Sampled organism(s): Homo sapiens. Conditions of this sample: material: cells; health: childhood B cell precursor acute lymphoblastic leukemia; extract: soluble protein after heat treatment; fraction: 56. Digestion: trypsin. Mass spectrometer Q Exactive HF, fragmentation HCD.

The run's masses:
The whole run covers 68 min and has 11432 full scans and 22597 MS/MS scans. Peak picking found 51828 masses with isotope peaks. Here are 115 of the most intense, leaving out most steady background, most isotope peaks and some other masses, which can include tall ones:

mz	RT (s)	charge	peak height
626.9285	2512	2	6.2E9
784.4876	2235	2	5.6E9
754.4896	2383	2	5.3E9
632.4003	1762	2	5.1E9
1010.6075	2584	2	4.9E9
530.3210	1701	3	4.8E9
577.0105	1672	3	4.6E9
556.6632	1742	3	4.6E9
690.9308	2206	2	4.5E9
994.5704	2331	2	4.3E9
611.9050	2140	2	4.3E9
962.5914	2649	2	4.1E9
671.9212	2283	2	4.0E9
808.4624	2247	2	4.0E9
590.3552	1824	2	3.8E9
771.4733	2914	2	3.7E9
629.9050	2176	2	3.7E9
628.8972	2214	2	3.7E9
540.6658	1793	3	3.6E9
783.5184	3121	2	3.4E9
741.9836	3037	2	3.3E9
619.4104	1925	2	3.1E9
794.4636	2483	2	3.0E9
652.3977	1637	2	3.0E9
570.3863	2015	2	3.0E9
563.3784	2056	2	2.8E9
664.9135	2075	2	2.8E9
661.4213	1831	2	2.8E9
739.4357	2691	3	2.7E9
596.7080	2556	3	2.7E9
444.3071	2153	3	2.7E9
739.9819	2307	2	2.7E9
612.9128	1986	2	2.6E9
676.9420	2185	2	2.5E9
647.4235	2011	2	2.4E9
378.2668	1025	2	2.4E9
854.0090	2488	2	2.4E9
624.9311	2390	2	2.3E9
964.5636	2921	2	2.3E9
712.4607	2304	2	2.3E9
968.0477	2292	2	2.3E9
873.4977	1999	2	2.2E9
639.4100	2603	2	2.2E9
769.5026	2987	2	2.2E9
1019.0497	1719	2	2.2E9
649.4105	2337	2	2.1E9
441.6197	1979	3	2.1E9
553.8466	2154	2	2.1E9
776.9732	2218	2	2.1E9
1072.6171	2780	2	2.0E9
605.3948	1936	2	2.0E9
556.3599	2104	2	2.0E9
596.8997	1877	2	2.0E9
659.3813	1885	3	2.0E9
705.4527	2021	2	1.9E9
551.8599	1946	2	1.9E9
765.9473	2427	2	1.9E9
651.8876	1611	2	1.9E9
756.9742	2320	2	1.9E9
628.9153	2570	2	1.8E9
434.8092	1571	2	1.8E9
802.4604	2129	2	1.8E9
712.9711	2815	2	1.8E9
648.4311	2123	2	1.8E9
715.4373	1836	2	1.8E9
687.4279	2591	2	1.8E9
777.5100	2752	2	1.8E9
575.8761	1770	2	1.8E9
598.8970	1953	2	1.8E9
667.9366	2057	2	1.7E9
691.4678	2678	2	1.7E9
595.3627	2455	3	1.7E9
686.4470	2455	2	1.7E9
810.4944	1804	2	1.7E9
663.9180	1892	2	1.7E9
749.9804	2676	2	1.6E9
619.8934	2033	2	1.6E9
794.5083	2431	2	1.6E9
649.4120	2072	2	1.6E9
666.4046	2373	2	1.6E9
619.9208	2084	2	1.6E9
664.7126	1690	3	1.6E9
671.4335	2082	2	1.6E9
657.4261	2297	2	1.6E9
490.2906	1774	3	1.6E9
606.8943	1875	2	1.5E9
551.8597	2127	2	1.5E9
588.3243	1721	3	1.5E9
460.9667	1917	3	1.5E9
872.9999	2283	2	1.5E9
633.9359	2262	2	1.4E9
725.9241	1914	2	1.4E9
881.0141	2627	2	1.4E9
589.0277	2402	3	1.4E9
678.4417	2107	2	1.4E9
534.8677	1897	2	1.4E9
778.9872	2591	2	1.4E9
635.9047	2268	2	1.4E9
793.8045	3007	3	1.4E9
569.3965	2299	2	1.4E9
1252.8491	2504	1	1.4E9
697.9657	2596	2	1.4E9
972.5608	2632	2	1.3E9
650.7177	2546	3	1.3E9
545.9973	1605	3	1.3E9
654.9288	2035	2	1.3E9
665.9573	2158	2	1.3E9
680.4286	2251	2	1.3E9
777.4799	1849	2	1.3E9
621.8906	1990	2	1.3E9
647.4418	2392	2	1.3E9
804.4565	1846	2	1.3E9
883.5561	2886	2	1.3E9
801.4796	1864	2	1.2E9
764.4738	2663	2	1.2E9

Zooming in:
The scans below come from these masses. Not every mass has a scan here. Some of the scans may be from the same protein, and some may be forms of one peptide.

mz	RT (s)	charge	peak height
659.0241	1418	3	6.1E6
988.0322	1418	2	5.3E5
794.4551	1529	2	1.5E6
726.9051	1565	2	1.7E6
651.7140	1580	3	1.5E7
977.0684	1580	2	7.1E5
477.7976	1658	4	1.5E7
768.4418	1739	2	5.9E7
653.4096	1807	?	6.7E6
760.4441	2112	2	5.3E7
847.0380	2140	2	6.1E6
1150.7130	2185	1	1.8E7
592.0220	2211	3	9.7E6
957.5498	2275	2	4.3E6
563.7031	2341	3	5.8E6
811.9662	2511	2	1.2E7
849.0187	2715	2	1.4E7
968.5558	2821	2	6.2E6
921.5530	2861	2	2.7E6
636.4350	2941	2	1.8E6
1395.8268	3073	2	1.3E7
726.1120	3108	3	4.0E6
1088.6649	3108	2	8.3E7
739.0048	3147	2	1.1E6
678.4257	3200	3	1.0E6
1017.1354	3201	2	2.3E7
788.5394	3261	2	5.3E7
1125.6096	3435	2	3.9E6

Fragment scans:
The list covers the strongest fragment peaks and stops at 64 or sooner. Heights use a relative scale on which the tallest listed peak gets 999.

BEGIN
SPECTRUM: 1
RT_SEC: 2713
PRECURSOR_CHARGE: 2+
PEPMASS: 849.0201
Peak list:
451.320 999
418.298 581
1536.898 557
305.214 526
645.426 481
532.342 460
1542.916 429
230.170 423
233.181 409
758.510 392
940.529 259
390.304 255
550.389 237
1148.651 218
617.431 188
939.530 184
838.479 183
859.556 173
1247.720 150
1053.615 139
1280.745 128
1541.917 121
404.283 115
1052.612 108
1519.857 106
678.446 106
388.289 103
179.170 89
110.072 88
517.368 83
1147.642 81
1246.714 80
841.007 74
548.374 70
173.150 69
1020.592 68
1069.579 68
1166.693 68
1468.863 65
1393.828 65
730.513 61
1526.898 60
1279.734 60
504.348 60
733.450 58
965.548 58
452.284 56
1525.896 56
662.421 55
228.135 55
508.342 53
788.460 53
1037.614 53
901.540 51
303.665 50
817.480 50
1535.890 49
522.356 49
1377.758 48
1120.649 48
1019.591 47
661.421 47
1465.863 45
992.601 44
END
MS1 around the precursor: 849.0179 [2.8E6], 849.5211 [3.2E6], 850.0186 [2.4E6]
Putative peptide: [TMTpro]-LNLLTC[Carbamidomethyl]QVK[TMTpro] (very high, 99%)
From: Arf-GAP with SH3 domain, ANK repeat and PH domain-containing protein 2 (ASAP2, O43150) (or a close relative)
Explained peaks: 228.135: NL internal; 305.214: intact tag; 390.304: a1; 418.298: b1; 451.320: y1; 504.348: a2; 532.342: b2; 550.389: y2; 617.431: a3; 645.426: b3; 661.421: y3-NH3; 678.446: y3; 730.513: a4; 758.510: b4; 838.479: y4; 859.556: b5; 939.530: y5; 1019.591: b6; 1052.612: y6; 1053.615: y6 isotope; 1147.642: b7; 1246.714: b8; 1279.734: y8

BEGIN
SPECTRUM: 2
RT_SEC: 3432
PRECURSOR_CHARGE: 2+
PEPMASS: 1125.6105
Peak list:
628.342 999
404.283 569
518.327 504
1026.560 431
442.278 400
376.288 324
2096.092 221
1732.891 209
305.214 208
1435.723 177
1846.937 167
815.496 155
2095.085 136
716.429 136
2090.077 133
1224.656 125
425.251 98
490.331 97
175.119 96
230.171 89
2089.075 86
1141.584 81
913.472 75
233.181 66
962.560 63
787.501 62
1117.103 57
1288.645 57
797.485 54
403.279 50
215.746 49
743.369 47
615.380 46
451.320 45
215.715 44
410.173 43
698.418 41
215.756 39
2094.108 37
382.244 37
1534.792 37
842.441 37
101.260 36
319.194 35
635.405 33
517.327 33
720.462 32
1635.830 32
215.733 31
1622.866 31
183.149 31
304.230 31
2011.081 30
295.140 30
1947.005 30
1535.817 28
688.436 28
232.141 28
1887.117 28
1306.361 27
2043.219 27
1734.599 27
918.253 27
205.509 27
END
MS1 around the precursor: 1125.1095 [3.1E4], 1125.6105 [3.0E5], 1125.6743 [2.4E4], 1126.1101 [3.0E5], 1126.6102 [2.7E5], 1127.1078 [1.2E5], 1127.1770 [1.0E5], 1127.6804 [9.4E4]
Putative peptide: [TMTpro]-VNPTVFFDIAVDGEPLGR (very high, 99%)
From: Peptidyl-prolyl cis-trans isomerase A (PPIA, P62937)
Explained peaks: 175.119: y1; 232.141: y2; 305.214: intact tag; 376.288: a1; 404.283: b1; 410.173: FFD internal; 425.251: y4-NH3; 442.278: y4; 490.331: a2; 518.327: b2; 615.380: b3; 628.342: y6; 688.436: a4; 698.418: b4-H2O; 716.429: b4; 743.369: y7; 787.501: a5; 797.485: b5-H2O; 815.496: b5; 842.441: y8; 913.472: y9; 962.560: b6; 1026.560: y10; 1117.103: precursor-NH3++; 1141.584: y11; 1224.656: b8; 1288.645: y12; 1435.723: y13; 1534.792: y14; 1622.866: b12; 1635.830: y15; 1732.891: y16; 1846.937: y17

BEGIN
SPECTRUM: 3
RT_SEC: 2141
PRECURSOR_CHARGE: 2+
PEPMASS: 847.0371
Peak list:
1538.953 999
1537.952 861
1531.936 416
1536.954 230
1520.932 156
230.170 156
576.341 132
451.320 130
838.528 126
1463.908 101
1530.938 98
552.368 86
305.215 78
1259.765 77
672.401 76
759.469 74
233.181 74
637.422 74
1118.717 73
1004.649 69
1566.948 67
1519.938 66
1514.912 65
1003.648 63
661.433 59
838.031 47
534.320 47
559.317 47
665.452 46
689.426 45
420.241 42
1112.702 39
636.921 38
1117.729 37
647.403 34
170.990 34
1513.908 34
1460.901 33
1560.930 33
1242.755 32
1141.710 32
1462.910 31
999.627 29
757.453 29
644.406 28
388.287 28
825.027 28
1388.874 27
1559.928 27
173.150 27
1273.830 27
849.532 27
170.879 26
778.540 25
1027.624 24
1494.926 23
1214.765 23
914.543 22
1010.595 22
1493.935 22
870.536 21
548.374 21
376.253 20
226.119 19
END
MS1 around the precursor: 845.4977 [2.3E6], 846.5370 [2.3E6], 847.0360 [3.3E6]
Putative peptide: [TMTpro]-DRIPQILTK[TMTpro] as its M+1 isotope (very high, 99%)
From: Damage-control phosphatase ARMT1 (ARMT1, Q9H993)
Explained peaks: 305.215: intact tag; 420.241: b1; 451.320: y1; 552.368: y2; 559.317: b2-NH3; 576.341: b2; 636.921: y8++; 637.422: y8++ isotope; 661.433: a3; 665.452: y3; 672.401: b3-NH3; 689.426: b3; 778.540: y4; 838.031: precursor-NH3++; 838.528: precursor-NH3++ isotope; 914.543: b5; 999.627: a6; 1003.648: y6; 1004.649: y6 isotope; 1010.595: b6-NH3; 1027.624: b6

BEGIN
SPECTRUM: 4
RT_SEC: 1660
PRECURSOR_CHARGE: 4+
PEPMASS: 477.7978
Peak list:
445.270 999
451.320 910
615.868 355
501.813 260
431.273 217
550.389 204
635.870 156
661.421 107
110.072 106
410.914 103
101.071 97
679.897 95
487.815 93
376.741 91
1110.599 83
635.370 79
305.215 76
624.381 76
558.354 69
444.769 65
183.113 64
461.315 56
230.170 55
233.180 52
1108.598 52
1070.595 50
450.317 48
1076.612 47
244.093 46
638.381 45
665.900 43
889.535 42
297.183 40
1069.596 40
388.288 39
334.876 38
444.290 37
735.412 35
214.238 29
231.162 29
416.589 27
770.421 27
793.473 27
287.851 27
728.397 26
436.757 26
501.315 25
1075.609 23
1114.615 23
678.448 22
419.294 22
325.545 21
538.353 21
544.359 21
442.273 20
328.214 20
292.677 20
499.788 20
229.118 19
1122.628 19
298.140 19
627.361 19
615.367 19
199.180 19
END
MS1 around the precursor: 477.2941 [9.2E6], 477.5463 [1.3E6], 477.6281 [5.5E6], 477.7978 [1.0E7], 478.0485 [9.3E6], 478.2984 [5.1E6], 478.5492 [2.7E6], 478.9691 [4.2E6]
Putative peptide: [TMTpro]-RPPPHILDQVK[TMTpro] (very high, 99%)
From: Integrator complex subunit 1 (INTS1, Q8N201)
Explained peaks: 101.071: imm Q; 110.072: imm H; 229.118: LD internal; 231.162: b1++; 244.093: DQ internal; 297.183: b5+++; 305.215: intact tag; 328.214: b3++; 334.876: b6+++; 376.741: b4++; 410.914: b8+++; 436.757: b5-NH3++; 445.270: b5++; 451.320: y1; 461.315: b1; 501.315: y6-H2O++; 501.813: b6++; 550.389: y2; 558.354: b7++; 615.868: b8++; 661.421: y3-NH3; 678.448: y3; 679.897: b9++; 793.473: y4; 889.535: b5

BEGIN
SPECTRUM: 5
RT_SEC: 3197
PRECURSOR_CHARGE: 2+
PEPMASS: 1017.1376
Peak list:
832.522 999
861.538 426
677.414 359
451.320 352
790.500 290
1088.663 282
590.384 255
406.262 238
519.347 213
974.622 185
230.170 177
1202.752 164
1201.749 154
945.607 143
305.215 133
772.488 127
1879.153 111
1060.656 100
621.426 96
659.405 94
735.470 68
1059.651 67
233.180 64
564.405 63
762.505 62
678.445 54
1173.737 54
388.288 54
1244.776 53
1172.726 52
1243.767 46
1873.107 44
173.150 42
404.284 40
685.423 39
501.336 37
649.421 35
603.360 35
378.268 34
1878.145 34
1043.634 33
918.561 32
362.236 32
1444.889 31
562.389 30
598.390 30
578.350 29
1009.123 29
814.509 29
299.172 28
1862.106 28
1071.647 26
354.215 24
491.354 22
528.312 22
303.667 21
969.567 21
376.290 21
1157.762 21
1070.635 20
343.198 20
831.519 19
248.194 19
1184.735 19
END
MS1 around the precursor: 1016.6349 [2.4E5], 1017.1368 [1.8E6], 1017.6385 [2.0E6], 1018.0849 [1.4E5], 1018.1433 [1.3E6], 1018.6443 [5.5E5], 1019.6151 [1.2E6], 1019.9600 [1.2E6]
Putative peptide: [TMTpro]-TLASLALNLPGGGLK[TMTpro] (very high, 99%)
From: Rho guanine nucleotide exchange factor 18 (ARHGEF18, Q6ZSZ5)
Explained peaks: 299.172: ALN internal; 305.215: intact tag; 343.198: ASLA internal; 378.268: a1; 406.262: b1; 451.320: y1; 491.354: a2; 501.336: b2-H2O; 519.347: b2; 562.389: a3; 564.405: y2; 590.384: b3; 621.426: y3; 649.421: a4; 659.405: b4-H2O; 677.414: b4; 678.445: y4; 735.470: y5; 762.505: a5; 772.488: b5-H2O; 790.500: b5; 814.509: y14++; 832.522: y6; 861.538: b6; 945.607: y7; 974.622: b7; 1059.651: y8; 1071.647: b8-NH3; 1088.663: b8; 1172.726: y9; 1173.737: y9 isotope; 1201.749: b9; 1202.752: b9 isotope; 1243.767: y10; 1244.776: y10 isotope

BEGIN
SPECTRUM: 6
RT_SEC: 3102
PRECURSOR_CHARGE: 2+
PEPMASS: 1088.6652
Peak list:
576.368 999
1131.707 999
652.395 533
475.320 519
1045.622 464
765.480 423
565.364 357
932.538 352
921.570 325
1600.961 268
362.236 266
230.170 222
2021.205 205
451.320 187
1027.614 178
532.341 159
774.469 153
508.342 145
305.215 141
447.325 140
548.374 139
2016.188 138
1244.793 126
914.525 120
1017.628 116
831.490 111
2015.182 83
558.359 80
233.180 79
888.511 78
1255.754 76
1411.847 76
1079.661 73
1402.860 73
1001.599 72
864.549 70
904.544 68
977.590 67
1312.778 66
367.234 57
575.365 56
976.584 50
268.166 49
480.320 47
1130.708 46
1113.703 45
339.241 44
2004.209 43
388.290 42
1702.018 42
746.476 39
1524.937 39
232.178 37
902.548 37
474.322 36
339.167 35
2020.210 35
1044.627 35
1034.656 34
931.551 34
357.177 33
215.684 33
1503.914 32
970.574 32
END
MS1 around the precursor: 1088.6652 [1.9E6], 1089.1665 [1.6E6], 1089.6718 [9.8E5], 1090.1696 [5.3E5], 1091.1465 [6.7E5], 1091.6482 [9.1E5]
Putative peptide: [TMTpro]-GLTPTGTLPLGVLSGGK[TMTpro] (very high, 99%)
From: Serine/threonine-protein phosphatase 2B catalytic subunit gamma isoform (PPP3CC, P48454)
Explained peaks: 268.166: PLG internal; 305.215: intact tag; 357.177: TPTG internal; 362.236: b1; 367.234: PLGV internal; 447.325: a2; 451.320: y1; 475.320: b2; 480.320: PLGVL internal; 508.342: y2; 548.374: a3; 558.359: b3-H2O; 565.364: y3; 576.368: b3; 652.395: y4; 746.476: a5; 765.480: y5; 774.469: b5; 831.490: b6; 864.549: y6; 904.544: y7-NH3; 914.525: b7-H2O; 921.570: y7; 932.538: b7; 1017.628: y8-NH3; 1027.614: b8-H2O; 1034.656: y8; 1045.622: b8; 1079.661: precursor-H2O++; 1113.703: y9-H2O; 1131.707: y9; 1244.793: y10; 1255.754: b10; 1312.778: b11; 1402.860: y12; 1411.847: b12; 1503.914: y13; 1524.937: b13; 1600.961: y14; 1702.018: y15

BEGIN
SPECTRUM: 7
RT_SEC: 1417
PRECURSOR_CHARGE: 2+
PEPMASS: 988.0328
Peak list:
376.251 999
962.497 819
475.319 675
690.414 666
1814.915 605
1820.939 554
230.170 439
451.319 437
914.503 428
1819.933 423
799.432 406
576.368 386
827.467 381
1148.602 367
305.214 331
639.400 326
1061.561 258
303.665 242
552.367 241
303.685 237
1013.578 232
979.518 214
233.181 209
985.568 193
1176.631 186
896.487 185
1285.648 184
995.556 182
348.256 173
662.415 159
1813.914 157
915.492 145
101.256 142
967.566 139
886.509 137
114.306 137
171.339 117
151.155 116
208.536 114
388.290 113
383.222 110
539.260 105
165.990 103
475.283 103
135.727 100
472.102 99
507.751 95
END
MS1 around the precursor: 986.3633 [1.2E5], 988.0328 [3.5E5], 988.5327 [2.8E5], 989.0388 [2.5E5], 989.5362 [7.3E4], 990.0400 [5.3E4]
Putative peptide: [TMTpro]-AVTNHSVYC[Carbamidomethyl]STK[TMTpro] (very high, 99%)
From: L-xylulose reductase (DCXR, Q7Z4W1)
Explained peaks: 305.214: intact tag; 348.256: a1; 376.251: b1; 451.319: y1; 475.319: b2; 552.367: y2; 576.368: b3; 639.400: y3; 662.415: a4; 690.414: b4; 799.432: y4; 827.467: b5; 886.509: a6; 896.487: b6-H2O; 914.503: b6; 962.497: y5; 979.518: precursor-NH3++; 985.568: a7; 995.556: b7-H2O; 1013.578: b7; 1061.561: y6; 1148.602: y7; 1176.631: b8; 1285.648: y8

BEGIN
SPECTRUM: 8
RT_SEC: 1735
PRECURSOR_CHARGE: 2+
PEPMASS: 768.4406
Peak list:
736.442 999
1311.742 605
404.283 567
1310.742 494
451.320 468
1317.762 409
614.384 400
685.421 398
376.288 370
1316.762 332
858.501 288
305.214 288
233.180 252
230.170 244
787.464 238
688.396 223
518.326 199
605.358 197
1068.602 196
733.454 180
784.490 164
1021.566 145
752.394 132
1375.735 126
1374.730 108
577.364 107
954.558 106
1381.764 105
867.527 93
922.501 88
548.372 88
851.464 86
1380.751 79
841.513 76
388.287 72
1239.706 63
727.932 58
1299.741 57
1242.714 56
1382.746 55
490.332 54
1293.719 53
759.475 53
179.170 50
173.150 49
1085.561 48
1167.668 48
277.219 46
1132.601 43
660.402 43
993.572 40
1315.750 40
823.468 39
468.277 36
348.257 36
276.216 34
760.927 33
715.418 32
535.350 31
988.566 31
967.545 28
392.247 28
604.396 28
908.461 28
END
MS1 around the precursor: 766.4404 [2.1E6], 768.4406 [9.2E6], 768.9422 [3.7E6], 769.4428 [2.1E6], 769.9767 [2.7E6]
Putative peptide: [TMTpro]-VNSM[Oxidation]VAYK[TMTpro] (very high, 99%)
From: Mitotic spindle assembly checkpoint protein MAD2A (MAD2L1, Q13257)
Explained peaks: 305.214: intact tag; 376.288: a1; 404.283: b1; 451.320: y1; 490.332: a2; 518.326: b2; 577.364: a3; 605.358: b3; 614.384: y2; 685.421: y3; 688.396: b4-CH4SO; 736.442: precursor-CH4SO++; 752.394: b4; 784.490: y4; 787.464: b5-CH4SO; 823.468: a5; 851.464: b5; 858.501: b6-CH4SO; 867.527: y5-CH4SO; 922.501: b6; 954.558: y6-CH4SO; 1021.566: b7-CH4SO; 1068.602: y7-CH4SO; 1085.561: b7; 1132.601: y7

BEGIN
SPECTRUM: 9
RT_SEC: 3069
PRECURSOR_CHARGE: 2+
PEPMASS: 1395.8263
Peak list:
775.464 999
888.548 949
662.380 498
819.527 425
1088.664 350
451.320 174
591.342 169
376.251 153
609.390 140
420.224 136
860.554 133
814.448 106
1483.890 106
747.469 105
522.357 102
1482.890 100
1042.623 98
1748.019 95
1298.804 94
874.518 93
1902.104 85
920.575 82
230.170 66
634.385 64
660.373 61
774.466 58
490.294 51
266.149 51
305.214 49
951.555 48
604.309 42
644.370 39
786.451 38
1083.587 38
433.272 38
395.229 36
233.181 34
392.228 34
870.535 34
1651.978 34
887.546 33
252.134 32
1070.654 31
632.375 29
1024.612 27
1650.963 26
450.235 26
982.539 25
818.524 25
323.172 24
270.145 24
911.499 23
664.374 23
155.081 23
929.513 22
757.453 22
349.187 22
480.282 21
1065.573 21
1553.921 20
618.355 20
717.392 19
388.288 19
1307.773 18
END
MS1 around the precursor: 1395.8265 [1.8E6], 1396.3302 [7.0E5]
Putative peptide: [TMTpro]-AGGTALLPGPPAPSPLPATPLSAK[TMTpro] as its M+1 isotope (very high, 99%)
From: Rho guanine nucleotide exchange factor 18 (ARHGEF18, Q6ZSZ5)
Explained peaks: 155.081: PG internal; 252.134: PGP internal; 266.149: PPA internal; 270.145: PAT internal; 305.214: intact tag; 323.172: GPPA internal; 349.187: PGPP internal; 376.251: b1; 395.229: PSPL internal; 420.224: PGPPA internal; 433.272: b2; 450.235: PPAPS internal; 451.320: y1; 480.282: PLPAT internal; 490.294: b3; 522.357: y2; 591.342: b4; 609.390: y3; 634.385: a5; 644.370: b5-H2O; 662.380: b5; 747.469: a6; 757.453: b6-H2O; 775.464: b6; 819.527: y5; 860.554: a7; 870.535: b7-H2O; 874.518: y15++; 888.548: b7; 920.575: y6; 951.555: y17++; 1024.612: b9-H2O; 1042.623: b9; 1070.654: y8-H2O; 1088.664: y8; 1298.804: y10; 1307.773: b12; 1482.890: y12; 1483.890: y12 isotope; 1553.921: y13; 1650.963: y14; 1651.978: y14 isotope; 1748.019: y15; 1902.104: y17

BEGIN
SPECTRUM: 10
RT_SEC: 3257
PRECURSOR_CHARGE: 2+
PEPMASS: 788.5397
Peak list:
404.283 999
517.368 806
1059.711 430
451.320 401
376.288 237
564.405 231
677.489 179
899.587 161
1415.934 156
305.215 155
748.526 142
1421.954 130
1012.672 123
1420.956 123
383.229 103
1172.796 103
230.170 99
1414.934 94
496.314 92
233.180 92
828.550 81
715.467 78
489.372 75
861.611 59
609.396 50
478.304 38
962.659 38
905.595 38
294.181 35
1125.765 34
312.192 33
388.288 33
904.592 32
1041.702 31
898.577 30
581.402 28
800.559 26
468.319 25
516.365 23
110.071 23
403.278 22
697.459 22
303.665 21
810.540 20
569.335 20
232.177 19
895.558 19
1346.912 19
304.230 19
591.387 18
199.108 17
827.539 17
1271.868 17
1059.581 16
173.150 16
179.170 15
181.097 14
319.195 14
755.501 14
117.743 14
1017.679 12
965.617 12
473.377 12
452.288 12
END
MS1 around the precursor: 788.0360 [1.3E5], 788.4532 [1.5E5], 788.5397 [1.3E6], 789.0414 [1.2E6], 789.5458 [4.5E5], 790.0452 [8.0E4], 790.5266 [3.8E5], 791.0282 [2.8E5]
Putative peptide: [TMTpro]-VIPTLALLK[TMTpro] (very high, 99%)
From: Thioredoxin domain-containing protein 9 (TXNDC9, O14530)
Explained peaks: 181.097: PT-H2O internal; 199.108: PT internal; 294.181: IPT-H2O internal; 305.215: intact tag; 312.192: IPT internal; 376.288: a1; 383.229: PTLA internal; 404.283: b1; 451.320: y1; 489.372: a2; 496.314: PTLAL internal; 517.368: b2; 564.405: y2; 609.396: PTLALL internal; 677.489: y3; 697.459: b4-H2O; 715.467: b4; 748.526: y4; 800.559: a5; 810.540: b5-H2O; 828.550: b5; 861.611: y5; 899.587: b6; 962.659: y6; 1012.672: b7; 1041.702: y7-H2O; 1059.711: y7; 1125.765: b8; 1172.796: y8

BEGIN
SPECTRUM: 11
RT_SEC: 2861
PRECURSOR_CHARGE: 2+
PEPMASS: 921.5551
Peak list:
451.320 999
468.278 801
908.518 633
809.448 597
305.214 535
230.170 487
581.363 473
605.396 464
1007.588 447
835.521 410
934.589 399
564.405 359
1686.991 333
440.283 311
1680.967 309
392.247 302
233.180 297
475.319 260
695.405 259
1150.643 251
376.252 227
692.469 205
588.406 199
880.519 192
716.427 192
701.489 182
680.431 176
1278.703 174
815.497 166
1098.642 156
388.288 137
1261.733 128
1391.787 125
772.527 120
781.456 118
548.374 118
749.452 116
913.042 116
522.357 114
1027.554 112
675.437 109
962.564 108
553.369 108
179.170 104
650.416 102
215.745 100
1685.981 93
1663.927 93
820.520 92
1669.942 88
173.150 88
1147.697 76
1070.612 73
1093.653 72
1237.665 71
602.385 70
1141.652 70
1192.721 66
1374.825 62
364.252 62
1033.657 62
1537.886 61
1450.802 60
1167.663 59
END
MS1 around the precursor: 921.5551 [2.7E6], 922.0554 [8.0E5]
Putative peptide: [TMTpro]-YLNNVVE[Methyl]QLK[TMTpro] (high, 90%)
From: Mitotic spindle assembly checkpoint protein MAD2A (MAD2L1, Q13257)
Explained peaks: 305.214: intact tag; 440.283: a1; 451.320: y1; 468.278: b1; 553.369: a2; 564.405: y2; 581.363: b2; 675.437: y3-NH3; 692.469: y3; 695.405: b3; 781.456: a4; 809.448: b4; 835.521: y4; 880.519: a5; 908.518: b5; 913.042: precursor-NH3++; 934.589: y5; 1007.588: b6; 1033.657: y6; 1147.697: y7; 1150.643: b7; 1278.703: b8; 1374.825: y9; 1391.787: b9

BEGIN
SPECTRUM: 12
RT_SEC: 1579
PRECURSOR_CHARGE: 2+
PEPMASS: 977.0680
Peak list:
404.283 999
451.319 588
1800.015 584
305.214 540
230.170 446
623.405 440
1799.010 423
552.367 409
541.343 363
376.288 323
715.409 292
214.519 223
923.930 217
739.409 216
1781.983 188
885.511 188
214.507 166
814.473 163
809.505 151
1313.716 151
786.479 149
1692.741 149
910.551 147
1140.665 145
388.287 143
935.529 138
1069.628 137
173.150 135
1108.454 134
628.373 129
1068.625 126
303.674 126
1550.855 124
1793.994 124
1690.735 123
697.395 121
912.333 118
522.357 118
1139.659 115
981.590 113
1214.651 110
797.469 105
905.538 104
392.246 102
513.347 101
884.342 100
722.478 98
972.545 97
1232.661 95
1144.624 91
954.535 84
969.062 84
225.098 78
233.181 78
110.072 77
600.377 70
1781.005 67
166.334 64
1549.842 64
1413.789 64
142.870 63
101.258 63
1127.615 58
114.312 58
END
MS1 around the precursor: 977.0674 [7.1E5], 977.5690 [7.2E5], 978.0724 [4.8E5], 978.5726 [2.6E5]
Putative peptide: [TMTpro]-VHSSVASATSVATK[TMTpro] (very high, 99%)
From: Ornithine aminotransferase, mitochondrial (OAT, P04181)
Explained peaks: 110.072: imm H; 225.098: HS internal; 305.214: intact tag; 376.288: a1; 404.283: b1; 451.319: y1; 513.347: a2; 541.343: b2; 552.367: y2; 600.377: a3; 623.405: y3; 628.373: b3; 697.395: b4-H2O; 715.409: b4; 722.478: y4; 786.479: a5; 809.505: y5; 814.473: b5; 885.511: b6; 910.551: y6; 954.535: b7-H2O; 972.545: b7; 981.590: y7; 1068.625: y8; 1069.628: y8 isotope; 1139.659: y9; 1140.665: y9 isotope; 1144.624: b9; 1549.842: y13

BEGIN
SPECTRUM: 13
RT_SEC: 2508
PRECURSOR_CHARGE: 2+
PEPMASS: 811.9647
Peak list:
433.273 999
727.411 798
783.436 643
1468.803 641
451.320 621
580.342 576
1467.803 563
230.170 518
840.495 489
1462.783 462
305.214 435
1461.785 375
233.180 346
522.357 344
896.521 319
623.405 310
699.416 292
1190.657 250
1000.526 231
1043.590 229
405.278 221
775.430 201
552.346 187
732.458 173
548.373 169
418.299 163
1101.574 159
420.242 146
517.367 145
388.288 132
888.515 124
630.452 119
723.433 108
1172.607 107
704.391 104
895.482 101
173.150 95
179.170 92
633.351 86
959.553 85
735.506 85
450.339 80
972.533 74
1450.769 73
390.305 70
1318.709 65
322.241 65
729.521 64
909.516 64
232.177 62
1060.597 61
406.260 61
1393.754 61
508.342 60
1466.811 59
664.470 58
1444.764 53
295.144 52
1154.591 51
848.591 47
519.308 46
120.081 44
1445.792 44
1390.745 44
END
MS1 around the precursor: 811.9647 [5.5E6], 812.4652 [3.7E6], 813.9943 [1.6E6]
Putative peptide: [TMTpro]-QFFIC[Carbamidomethyl]TAK[TMTpro] (very high, 99%)
From: Peptidyl-prolyl cis-trans isomerase A (PPIA, P62937) (or a close relative)
Explained peaks: 120.081: imm F; 295.144: FF internal; 305.214: intact tag; 405.278: a1; 433.273: b1; 451.320: y1; 522.357: y2; 552.346: a2; 580.342: b2; 623.405: y3; 699.416: a3; 727.411: b3; 783.436: y4; 840.495: b4; 896.521: y5; 972.533: a5; 1000.526: b5; 1043.590: y6; 1101.574: b6; 1154.591: b7-H2O; 1172.607: b7; 1190.657: y7

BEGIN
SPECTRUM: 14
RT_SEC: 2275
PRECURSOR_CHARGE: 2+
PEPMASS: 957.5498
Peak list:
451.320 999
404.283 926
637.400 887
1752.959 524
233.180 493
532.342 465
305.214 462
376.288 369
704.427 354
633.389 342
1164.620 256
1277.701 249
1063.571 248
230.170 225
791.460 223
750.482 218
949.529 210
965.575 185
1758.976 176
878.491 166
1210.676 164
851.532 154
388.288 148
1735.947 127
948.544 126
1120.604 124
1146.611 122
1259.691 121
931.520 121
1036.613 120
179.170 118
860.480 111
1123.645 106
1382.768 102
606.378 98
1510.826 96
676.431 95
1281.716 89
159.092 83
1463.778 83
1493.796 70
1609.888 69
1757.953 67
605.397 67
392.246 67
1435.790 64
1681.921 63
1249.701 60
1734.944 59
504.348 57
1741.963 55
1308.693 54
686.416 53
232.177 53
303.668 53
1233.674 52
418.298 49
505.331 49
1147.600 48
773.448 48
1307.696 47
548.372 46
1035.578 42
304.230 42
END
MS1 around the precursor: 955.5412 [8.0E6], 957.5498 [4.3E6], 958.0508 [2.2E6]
Putative peptide: [TMTpro]-VQTASSANTLWK[TMTpro] (very high, 99%)
From: Arf-GAP with SH3 domain, ANK repeat and PH domain-containing protein 2 (ASAP2, O43150)
Explained peaks: 159.092: imm W; 305.214: intact tag; 376.288: a1; 404.283: b1; 451.320: y1; 504.348: a2; 532.342: b2; 605.397: a3; 633.389: b3; 637.400: y2; 676.431: a4; 686.416: b4-H2O; 704.427: b4; 750.482: y3; 773.448: b5-H2O; 791.460: b5; 851.532: y4; 860.480: b6-H2O; 878.491: b6; 931.520: b7-H2O; 948.544: precursor-H2O++; 949.529: b7; 965.575: y5; 1035.578: a8; 1036.613: y6; 1063.571: b8; 1123.645: y7; 1146.611: b9-H2O; 1147.600: b9-NH3; 1164.620: b9; 1210.676: y8; 1249.701: a10; 1259.691: b10-H2O; 1277.701: b10; 1281.716: y9; 1382.768: y10; 1435.790: a11; 1463.778: b11; 1493.796: y11-NH3; 1510.826: y11

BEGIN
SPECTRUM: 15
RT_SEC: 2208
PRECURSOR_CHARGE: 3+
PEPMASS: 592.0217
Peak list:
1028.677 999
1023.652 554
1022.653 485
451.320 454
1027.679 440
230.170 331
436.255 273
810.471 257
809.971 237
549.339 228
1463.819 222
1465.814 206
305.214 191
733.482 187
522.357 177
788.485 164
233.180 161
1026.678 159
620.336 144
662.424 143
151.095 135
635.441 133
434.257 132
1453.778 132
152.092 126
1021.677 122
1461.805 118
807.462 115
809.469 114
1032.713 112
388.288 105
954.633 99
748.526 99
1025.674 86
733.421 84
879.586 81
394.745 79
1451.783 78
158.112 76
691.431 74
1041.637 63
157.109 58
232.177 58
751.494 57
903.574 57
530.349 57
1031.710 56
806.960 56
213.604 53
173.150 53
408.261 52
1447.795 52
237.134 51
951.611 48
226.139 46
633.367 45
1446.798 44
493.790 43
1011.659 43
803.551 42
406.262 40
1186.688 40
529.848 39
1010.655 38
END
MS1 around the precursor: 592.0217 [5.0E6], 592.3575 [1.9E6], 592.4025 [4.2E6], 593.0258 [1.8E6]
Putative peptide: [TMTpro]-EWIPRPPE[Methyl]K[TMTpro] (low, 40%)
From: Platelet-activating factor acetylhydrolase IB subunit beta (PAFAH1B1, P43034), if the peptide is right
Explained peaks: 305.214: intact tag; 394.745: y4++; 406.262: a1; 434.257: b1; 451.320: y1; 493.790: b5++; 620.336: b2; 691.431: y3; 733.421: b3; 788.485: y4; 1041.637: y6

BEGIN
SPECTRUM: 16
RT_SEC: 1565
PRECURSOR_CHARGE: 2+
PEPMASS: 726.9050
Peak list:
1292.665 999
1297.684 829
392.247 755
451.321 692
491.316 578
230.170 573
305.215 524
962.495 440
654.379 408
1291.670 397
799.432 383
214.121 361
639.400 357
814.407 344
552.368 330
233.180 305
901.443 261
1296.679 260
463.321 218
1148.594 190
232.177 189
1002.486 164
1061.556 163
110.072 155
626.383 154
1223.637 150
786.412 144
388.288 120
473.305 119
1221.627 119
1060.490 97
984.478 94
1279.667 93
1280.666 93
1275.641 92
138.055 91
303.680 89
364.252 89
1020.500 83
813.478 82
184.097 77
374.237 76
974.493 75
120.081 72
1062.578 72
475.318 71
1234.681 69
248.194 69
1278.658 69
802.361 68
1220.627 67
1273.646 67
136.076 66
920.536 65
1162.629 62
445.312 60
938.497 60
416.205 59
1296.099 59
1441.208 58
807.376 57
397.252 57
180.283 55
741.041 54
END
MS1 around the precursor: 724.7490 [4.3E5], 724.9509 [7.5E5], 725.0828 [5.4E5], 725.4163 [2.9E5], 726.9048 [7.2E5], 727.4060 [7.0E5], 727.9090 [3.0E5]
Against scan 7, the neutral mass is about 522.26 Da lighter. Recurring here: scan 7's y1, y2, y3, y4, y5 and y6. Shifted by that mass: scan 7's b6 to 392.247 (b1 here), b7 to 491.316 (b2 here), b8 to 654.379 (b3 here).
Putative peptide: [TMTpro]-SVYC[Carbamidomethyl]STK[TMTpro] (very high, 99%)
From: L-xylulose reductase (DCXR, Q7Z4W1)
Explained peaks: 136.076: imm Y; 305.215: intact tag; 364.252: a1; 392.247: b1; 451.321: y1; 463.321: a2; 473.305: b2-H2O; 491.316: b2; 552.368: y2; 626.383: a3; 639.400: y3; 654.379: b3; 786.412: a4; 799.432: y4; 814.407: b4; 901.443: b5; 962.495: y5; 974.493: a6; 984.478: b6-H2O; 1002.486: b6; 1061.556: y6

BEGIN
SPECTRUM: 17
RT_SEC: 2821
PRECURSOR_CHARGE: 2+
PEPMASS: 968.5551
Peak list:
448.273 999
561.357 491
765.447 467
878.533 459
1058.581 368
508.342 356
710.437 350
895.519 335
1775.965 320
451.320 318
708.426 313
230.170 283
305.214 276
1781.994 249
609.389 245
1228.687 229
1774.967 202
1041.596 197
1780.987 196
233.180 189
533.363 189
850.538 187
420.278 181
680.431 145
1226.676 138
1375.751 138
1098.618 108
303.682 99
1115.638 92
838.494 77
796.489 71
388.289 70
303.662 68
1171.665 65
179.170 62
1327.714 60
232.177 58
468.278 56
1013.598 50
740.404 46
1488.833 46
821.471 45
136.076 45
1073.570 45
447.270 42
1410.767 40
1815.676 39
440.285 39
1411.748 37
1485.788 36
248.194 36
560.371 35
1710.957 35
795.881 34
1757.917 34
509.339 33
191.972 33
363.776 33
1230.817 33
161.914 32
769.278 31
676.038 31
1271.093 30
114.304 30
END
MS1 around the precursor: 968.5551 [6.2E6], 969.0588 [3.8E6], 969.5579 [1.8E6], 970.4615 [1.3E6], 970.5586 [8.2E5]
Putative peptide: [TMTpro]-E[Methyl]IFGLYGQTTGK[TMTpro] (high, 90%)
From: Small COPII coat GTPase SAR1A (SAR1A, Q9NR31)
Explained peaks: 136.076: imm Y; 305.214: intact tag; 420.278: a1; 448.273: b1; 451.320: y1; 508.342: y2; 533.363: a2; 561.357: b2; 609.389: y3; 680.431: a3; 708.426: b3; 710.437: y4; 765.447: b4; 821.471: y5-NH3; 838.494: y5; 850.538: a5; 878.533: b5; 895.519: y6; 1013.598: a6; 1041.596: b6; 1058.581: y7; 1098.618: b7; 1171.665: y8; 1226.676: b8; 1228.687: y9; 1327.714: b9; 1375.751: y10; 1410.767: b10-H2O; 1411.748: b10-NH3; 1485.788: b11; 1488.833: y11

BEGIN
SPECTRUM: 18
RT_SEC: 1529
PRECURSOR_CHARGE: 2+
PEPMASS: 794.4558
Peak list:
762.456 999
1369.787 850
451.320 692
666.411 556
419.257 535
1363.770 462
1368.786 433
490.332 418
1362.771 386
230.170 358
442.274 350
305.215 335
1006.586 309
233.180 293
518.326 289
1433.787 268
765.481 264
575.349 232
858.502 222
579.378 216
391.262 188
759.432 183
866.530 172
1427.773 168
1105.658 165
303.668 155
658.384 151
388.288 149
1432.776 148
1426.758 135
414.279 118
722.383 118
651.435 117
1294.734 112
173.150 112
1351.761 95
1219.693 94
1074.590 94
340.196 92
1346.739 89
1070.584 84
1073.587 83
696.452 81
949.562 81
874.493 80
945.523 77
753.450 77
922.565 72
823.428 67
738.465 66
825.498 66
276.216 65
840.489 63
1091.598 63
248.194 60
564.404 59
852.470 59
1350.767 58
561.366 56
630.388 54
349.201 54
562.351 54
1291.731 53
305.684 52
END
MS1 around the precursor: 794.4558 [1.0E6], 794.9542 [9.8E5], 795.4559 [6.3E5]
Putative peptide: [TMTpro]-NVGM[Oxidation]TVSQK[TMTpro] (very high, 99%)
From: Rho guanine nucleotide exchange factor 18 (ARHGEF18, Q6ZSZ5)
Explained peaks: 305.215: intact tag; 391.262: a1; 419.257: b1; 451.320: y1; 490.332: a2; 518.326: b2; 561.366: y2-H2O; 562.351: y2-NH3; 575.349: b3; 579.378: y2; 658.384: b4-CH4SO; 666.411: y3; 722.383: b4; 759.432: b5-CH4SO; 762.456: precursor-CH4SO++; 765.481: y4; 823.428: b5; 858.502: b6-CH4SO; 866.530: y5; 949.562: y6-CH4SO; 1006.586: y7-CH4SO; 1070.584: y7; 1073.587: b8-CH4SO; 1074.590: b8-CH4SO isotope; 1105.658: y8-CH4SO

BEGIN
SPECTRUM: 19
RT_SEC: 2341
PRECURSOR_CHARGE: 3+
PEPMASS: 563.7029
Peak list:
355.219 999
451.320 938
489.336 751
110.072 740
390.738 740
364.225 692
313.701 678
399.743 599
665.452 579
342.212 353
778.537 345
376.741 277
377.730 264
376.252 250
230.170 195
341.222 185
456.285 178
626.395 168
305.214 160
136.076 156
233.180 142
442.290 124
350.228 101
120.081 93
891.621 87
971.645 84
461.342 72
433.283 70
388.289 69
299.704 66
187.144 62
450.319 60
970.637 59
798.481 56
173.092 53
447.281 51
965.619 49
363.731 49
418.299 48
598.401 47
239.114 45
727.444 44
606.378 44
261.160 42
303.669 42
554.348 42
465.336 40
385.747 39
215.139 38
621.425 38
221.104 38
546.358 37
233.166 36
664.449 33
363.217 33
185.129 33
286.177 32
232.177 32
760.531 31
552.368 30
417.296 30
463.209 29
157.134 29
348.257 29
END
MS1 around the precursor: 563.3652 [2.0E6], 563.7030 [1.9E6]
Putative peptide: [TMTpro]-AIHTAILTLK[TMTpro] (very high, 99%)
From: Proteasome subunit alpha type-2 (PSMA2, P25787)
Explained peaks: 110.072: imm H; 157.134: AI-CO internal; 173.092: TA internal; 185.129: AI internal; 187.144: LT-CO internal; 215.139: LT internal; 221.104: HT-H2O internal; 239.114: HT internal; 286.177: TAI internal; 305.214: intact tag; 313.701: b3++; 348.257: a1; 355.219: b4-H2O++; 364.225: b4++; 376.252: b1; 390.738: b5-H2O++; 399.743: b5++; 447.281: b6-H2O++; 451.320: y1; 456.285: b6++; 461.342: a2; 489.336: b2; 554.348: b8-H2O++; 598.401: a3; 626.395: b3; 665.452: y3; 727.444: b4; 760.531: y4-H2O; 778.537: y4; 798.481: b5; 891.621: y5

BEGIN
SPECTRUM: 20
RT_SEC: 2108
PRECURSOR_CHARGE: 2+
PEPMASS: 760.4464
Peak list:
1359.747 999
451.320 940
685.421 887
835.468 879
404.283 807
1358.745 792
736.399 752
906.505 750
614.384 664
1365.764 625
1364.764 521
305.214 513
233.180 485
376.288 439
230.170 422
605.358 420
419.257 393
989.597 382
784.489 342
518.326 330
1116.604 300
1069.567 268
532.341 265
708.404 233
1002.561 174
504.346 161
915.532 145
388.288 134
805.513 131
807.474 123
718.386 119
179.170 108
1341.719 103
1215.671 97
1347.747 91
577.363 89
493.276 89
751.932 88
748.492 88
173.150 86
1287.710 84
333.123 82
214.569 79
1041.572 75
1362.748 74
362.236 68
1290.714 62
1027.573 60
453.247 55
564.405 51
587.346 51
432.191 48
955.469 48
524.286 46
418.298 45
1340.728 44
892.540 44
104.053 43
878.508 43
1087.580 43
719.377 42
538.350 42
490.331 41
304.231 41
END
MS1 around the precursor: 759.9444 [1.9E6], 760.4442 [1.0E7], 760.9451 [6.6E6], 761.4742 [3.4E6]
Relative to scan 8, the neutral mass is about 15.99 Da lighter. The peaks in common include scan 8's b1, b2, b3, y1, y2, y3 and y4. Shifted by that mass: that scan's b4 to 736.399, b5 to 835.468, b6 to 906.505, b7 to 1069.567, y7 to 1116.604.
Putative peptide: [TMTpro]-VNSMVAYK[TMTpro] (very high, 99%)
From: Mitotic spindle assembly checkpoint protein MAD2A (MAD2L1, Q13257)
Explained peaks: 104.053: imm M; 305.214: intact tag; 333.123: NSM internal; 376.288: a1; 404.283: b1; 432.191: NSMV internal; 451.320: y1; 490.331: a2; 493.276: y6-NH3++; 518.326: b2; 577.363: a3; 587.346: b3-H2O; 605.358: b3; 614.384: y2; 685.421: y3; 708.404: a4; 718.386: b4-H2O; 719.377: b4-NH3; 736.399: b4; 751.932: precursor-NH3++; 784.489: y4; 807.474: a5; 835.468: b5; 878.508: a6; 906.505: b6; 915.532: y5; 1002.561: y6; 1041.572: a7; 1069.567: b7; 1116.604: y7

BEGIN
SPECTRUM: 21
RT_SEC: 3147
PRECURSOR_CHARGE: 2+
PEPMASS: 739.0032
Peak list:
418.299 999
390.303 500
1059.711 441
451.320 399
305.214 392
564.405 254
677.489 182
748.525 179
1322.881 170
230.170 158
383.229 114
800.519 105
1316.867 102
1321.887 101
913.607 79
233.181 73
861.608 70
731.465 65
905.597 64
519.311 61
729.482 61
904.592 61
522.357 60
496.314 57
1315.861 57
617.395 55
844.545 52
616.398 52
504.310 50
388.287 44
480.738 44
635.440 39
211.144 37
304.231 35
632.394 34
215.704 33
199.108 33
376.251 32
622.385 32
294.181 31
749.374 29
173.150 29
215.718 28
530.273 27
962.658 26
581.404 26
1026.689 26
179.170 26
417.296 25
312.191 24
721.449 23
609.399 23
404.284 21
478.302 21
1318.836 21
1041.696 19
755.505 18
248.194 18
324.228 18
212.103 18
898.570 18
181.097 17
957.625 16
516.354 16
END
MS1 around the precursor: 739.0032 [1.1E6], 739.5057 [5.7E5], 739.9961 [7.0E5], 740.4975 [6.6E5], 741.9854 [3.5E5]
Compared with scan 10, the neutral mass is about 99.07 Da lighter. Recurring here: that scan's y1, y2, y3, y4, y5, y6 and y7. Shifted by that mass: that scan's b2 to 418.299 (b1 here), b4 to 616.398 (b3 here), b5 to 729.482 (b4 here), b6 to 800.519 (b5 here), b7 to 913.607 (b6 here).
Putative peptide: [TMTpro]-IPTLALLK[TMTpro] (very high, 99%)
From: Thioredoxin domain-containing protein 9 (TXNDC9, O14530)
Explained peaks: 181.097: PT-H2O internal; 199.108: PT internal; 294.181: PTL-H2O internal; 305.214: intact tag; 312.191: PTL internal; 383.229: PTLA internal; 390.303: a1; 418.299: b1; 451.320: y1; 496.314: PTLAL internal; 564.405: y2; 609.399: PTLALL internal; 616.398: b3; 677.489: y3; 729.482: b4; 748.525: y4; 800.519: b5; 861.608: y5; 913.607: b6; 962.658: y6; 1026.689: b7; 1041.696: y7-H2O; 1059.711: y7

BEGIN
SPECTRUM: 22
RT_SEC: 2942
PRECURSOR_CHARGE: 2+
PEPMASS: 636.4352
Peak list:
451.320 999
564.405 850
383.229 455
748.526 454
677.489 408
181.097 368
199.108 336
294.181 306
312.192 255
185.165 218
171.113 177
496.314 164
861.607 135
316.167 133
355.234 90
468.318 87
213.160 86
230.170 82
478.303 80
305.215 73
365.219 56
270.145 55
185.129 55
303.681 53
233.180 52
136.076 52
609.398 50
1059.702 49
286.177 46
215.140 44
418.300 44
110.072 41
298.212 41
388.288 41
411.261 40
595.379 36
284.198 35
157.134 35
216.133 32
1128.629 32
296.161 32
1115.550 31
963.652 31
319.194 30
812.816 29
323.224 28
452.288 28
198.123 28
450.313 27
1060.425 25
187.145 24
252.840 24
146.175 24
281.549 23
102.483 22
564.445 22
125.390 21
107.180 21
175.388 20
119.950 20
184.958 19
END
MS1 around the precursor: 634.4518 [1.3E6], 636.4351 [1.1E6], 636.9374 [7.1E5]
Relative to scan 10, the neutral mass is about 304.21 Da lighter. Shared peaks include that scan's y1, y2, y3, y4, y5 and y7. Moved by the same mass: that scan's b2 to 213.160, b4 to 411.261, b6 to 595.379.
Putative peptide: VIPTLALLK[TMTpro] (very high, 99%)
From: Thioredoxin domain-containing protein 9 (TXNDC9, O14530)
Explained peaks: 157.134: LA-CO internal; 171.113: PT-CO internal; 181.097: PT-H2O internal; 185.129: LA internal; 185.165: a2; 187.145: TL-CO internal; 199.108: PT internal; 213.160: b2; 215.140: TL internal; 286.177: TLA internal; 294.181: IPT-H2O internal; 298.212: LAL internal; 305.215: intact tag; 312.192: IPT internal; 383.229: PTLA internal; 411.261: b4; 451.320: y1; 496.314: PTLAL internal; 564.405: y2; 595.379: b6; 609.398: PTLALL internal; 677.489: y3; 748.526: y4; 861.607: y5; 1059.702: y7

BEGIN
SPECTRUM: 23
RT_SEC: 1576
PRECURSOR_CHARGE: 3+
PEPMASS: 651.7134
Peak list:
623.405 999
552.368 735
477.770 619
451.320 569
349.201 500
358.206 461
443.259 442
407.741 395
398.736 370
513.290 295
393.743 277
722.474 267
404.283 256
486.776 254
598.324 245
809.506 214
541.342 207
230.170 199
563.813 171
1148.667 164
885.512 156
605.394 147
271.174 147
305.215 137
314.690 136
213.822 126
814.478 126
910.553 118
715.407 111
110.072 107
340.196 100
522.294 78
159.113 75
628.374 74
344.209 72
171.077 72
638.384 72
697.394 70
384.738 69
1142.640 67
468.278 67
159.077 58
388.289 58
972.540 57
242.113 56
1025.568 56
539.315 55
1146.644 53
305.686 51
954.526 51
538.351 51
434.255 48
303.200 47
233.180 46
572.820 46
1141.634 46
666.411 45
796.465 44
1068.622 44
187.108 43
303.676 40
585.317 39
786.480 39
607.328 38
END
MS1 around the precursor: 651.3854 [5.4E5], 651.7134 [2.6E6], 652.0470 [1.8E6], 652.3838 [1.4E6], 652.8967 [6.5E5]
The same neutral mass as scan 12, in a different charge state and at about the same time. Recurring here: scan 12's b7, y1, y2, y3, y4, y5, y6 and y8.
Putative peptide: [TMTpro]-VHSSVASATSVATK[TMTpro] (very high, 99%)
From: Ornithine aminotransferase, mitochondrial (OAT, P04181)
Explained peaks: 110.072: imm H; 159.077: AS internal; 159.113: SV-CO internal; 187.108: SV internal; 271.174: b2++; 303.200: y3-H2O++; 305.215: intact tag; 305.686: b3-H2O++; 314.690: b3++; 349.201: b4-H2O++; 358.206: b4++; 398.736: b5-H2O++; 404.283: b1; 407.741: b5++; 434.255: b6-H2O++; 443.259: b6++; 451.320: y1; 477.770: b7-H2O++; 486.776: b7++; 513.290: b8-H2O++; 522.294: b8++; 541.342: b2; 552.368: y2; 563.813: b9-H2O++; 572.820: b9++; 605.394: y3-H2O; 607.328: b10-H2O++; 623.405: y3; 628.374: b3; 697.394: b4-H2O; 715.407: b4; 722.474: y4; 786.480: a5; 796.465: b5-H2O; 809.506: y5; 814.478: b5; 885.512: b6; 910.553: y6; 954.526: b7-H2O; 972.540: b7; 1025.568: b8-H2O; 1068.622: y8

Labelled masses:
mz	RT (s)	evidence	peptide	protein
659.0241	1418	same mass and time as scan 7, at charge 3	[TMTpro]-AVTNHSVYC[Carbamidomethyl]STK[TMTpro]	DCXR
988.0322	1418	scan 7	[TMTpro]-AVTNHSVYC[Carbamidomethyl]STK[TMTpro]	DCXR
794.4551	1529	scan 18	[TMTpro]-NVGM[Oxidation]TVSQK[TMTpro]	ARHGEF18
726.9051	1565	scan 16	[TMTpro]-SVYC[Carbamidomethyl]STK[TMTpro]	DCXR
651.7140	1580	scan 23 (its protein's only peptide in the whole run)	[TMTpro]-VHSSVASATSVATK[TMTpro]	OAT (rests on one peptide)
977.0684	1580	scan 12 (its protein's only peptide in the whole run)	[TMTpro]-VHSSVASATSVATK[TMTpro]	OAT (rests on one peptide)
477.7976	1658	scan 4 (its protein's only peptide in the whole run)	[TMTpro]-RPPPHILDQVK[TMTpro]	INTS1 (rests on one peptide)
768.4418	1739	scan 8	[TMTpro]-VNSM[Oxidation]VAYK[TMTpro]	MAD2L1
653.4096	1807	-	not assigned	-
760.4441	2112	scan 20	[TMTpro]-VNSMVAYK[TMTpro]	MAD2L1
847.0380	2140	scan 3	[TMTpro]-DRIPQILTK[TMTpro] as its M+1 isotope	ARMT1
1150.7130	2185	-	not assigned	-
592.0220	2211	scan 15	[TMTpro]-EWIPRPPE[Methyl]K[TMTpro] (only a guess)	PAFAH1B1, if the peptide is right
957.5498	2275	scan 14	[TMTpro]-VQTASSANTLWK[TMTpro]	ASAP2
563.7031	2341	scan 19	[TMTpro]-AIHTAILTLK[TMTpro]	PSMA2
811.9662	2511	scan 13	[TMTpro]-QFFIC[Carbamidomethyl]TAK[TMTpro]	PPIA (or a close relative)
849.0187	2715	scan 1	[TMTpro]-LNLLTC[Carbamidomethyl]QVK[TMTpro]	ASAP2 (or a close relative)
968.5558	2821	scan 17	[TMTpro]-E[Methyl]IFGLYGQTTGK[TMTpro]	SAR1A
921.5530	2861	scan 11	[TMTpro]-YLNNVVE[Methyl]QLK[TMTpro]	MAD2L1
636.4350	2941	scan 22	VIPTLALLK[TMTpro]	TXNDC9
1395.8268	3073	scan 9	[TMTpro]-AGGTALLPGPPAPSPLPATPLSAK[TMTpro] as its M+1 isotope	ARHGEF18
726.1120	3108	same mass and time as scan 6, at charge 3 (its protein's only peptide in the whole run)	[TMTpro]-GLTPTGTLPLGVLSGGK[TMTpro]	PPP3CC (rests on one peptide)
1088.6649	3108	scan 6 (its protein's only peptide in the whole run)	[TMTpro]-GLTPTGTLPLGVLSGGK[TMTpro]	PPP3CC (rests on one peptide)
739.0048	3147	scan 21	[TMTpro]-IPTLALLK[TMTpro]	TXNDC9
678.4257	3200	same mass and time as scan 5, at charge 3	[TMTpro]-TLASLALNLPGGGLK[TMTpro]	ARHGEF18
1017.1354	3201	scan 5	[TMTpro]-TLASLALNLPGGGLK[TMTpro]	ARHGEF18
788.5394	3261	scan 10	[TMTpro]-VIPTLALLK[TMTpro]	TXNDC9
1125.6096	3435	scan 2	[TMTpro]-VNPTVFFDIAVDGEPLGR	PPIA

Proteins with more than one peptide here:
- Scans 1 and 14: 2 peptides of Arf-GAP with SH3 domain, ANK repeat and PH domain-containing protein 2 (ASAP2, O43150). These scans cover residues 349-357 and 795-806 of its 1006 residues. 1 of the peptides could also come from a close relative.
- Scans 2 and 13: 2 peptides of Peptidyl-prolyl cis-trans isomerase A (PPIA, P62937). These scans cover residues 2-19 and 111-118 of its 165 residues. 1 of the peptides could also come from a close relative.
- Scans 5, 9 and 18: 3 peptides of Rho guanine nucleotide exchange factor 18 (ARHGEF18, Q6ZSZ5). These scans cover residues 109-123, 344-352 and 1327-1350 of its 1361 residues.
- Scans 7 and 16: 2 peptides of L-xylulose reductase (DCXR, Q7Z4W1). These scans cover residues 142-153 of its 244 residues.
- Scans 8, 11 and 20: 2 peptides of Mitotic spindle assembly checkpoint protein MAD2A (MAD2L1, Q13257). These scans cover residues 64-73 and 193-200 of its 205 residues.
- Scans 10, 21 and 22: 2 peptides of Thioredoxin domain-containing protein 9 (TXNDC9, O14530). These scans cover residues 142-150 of its 226 residues.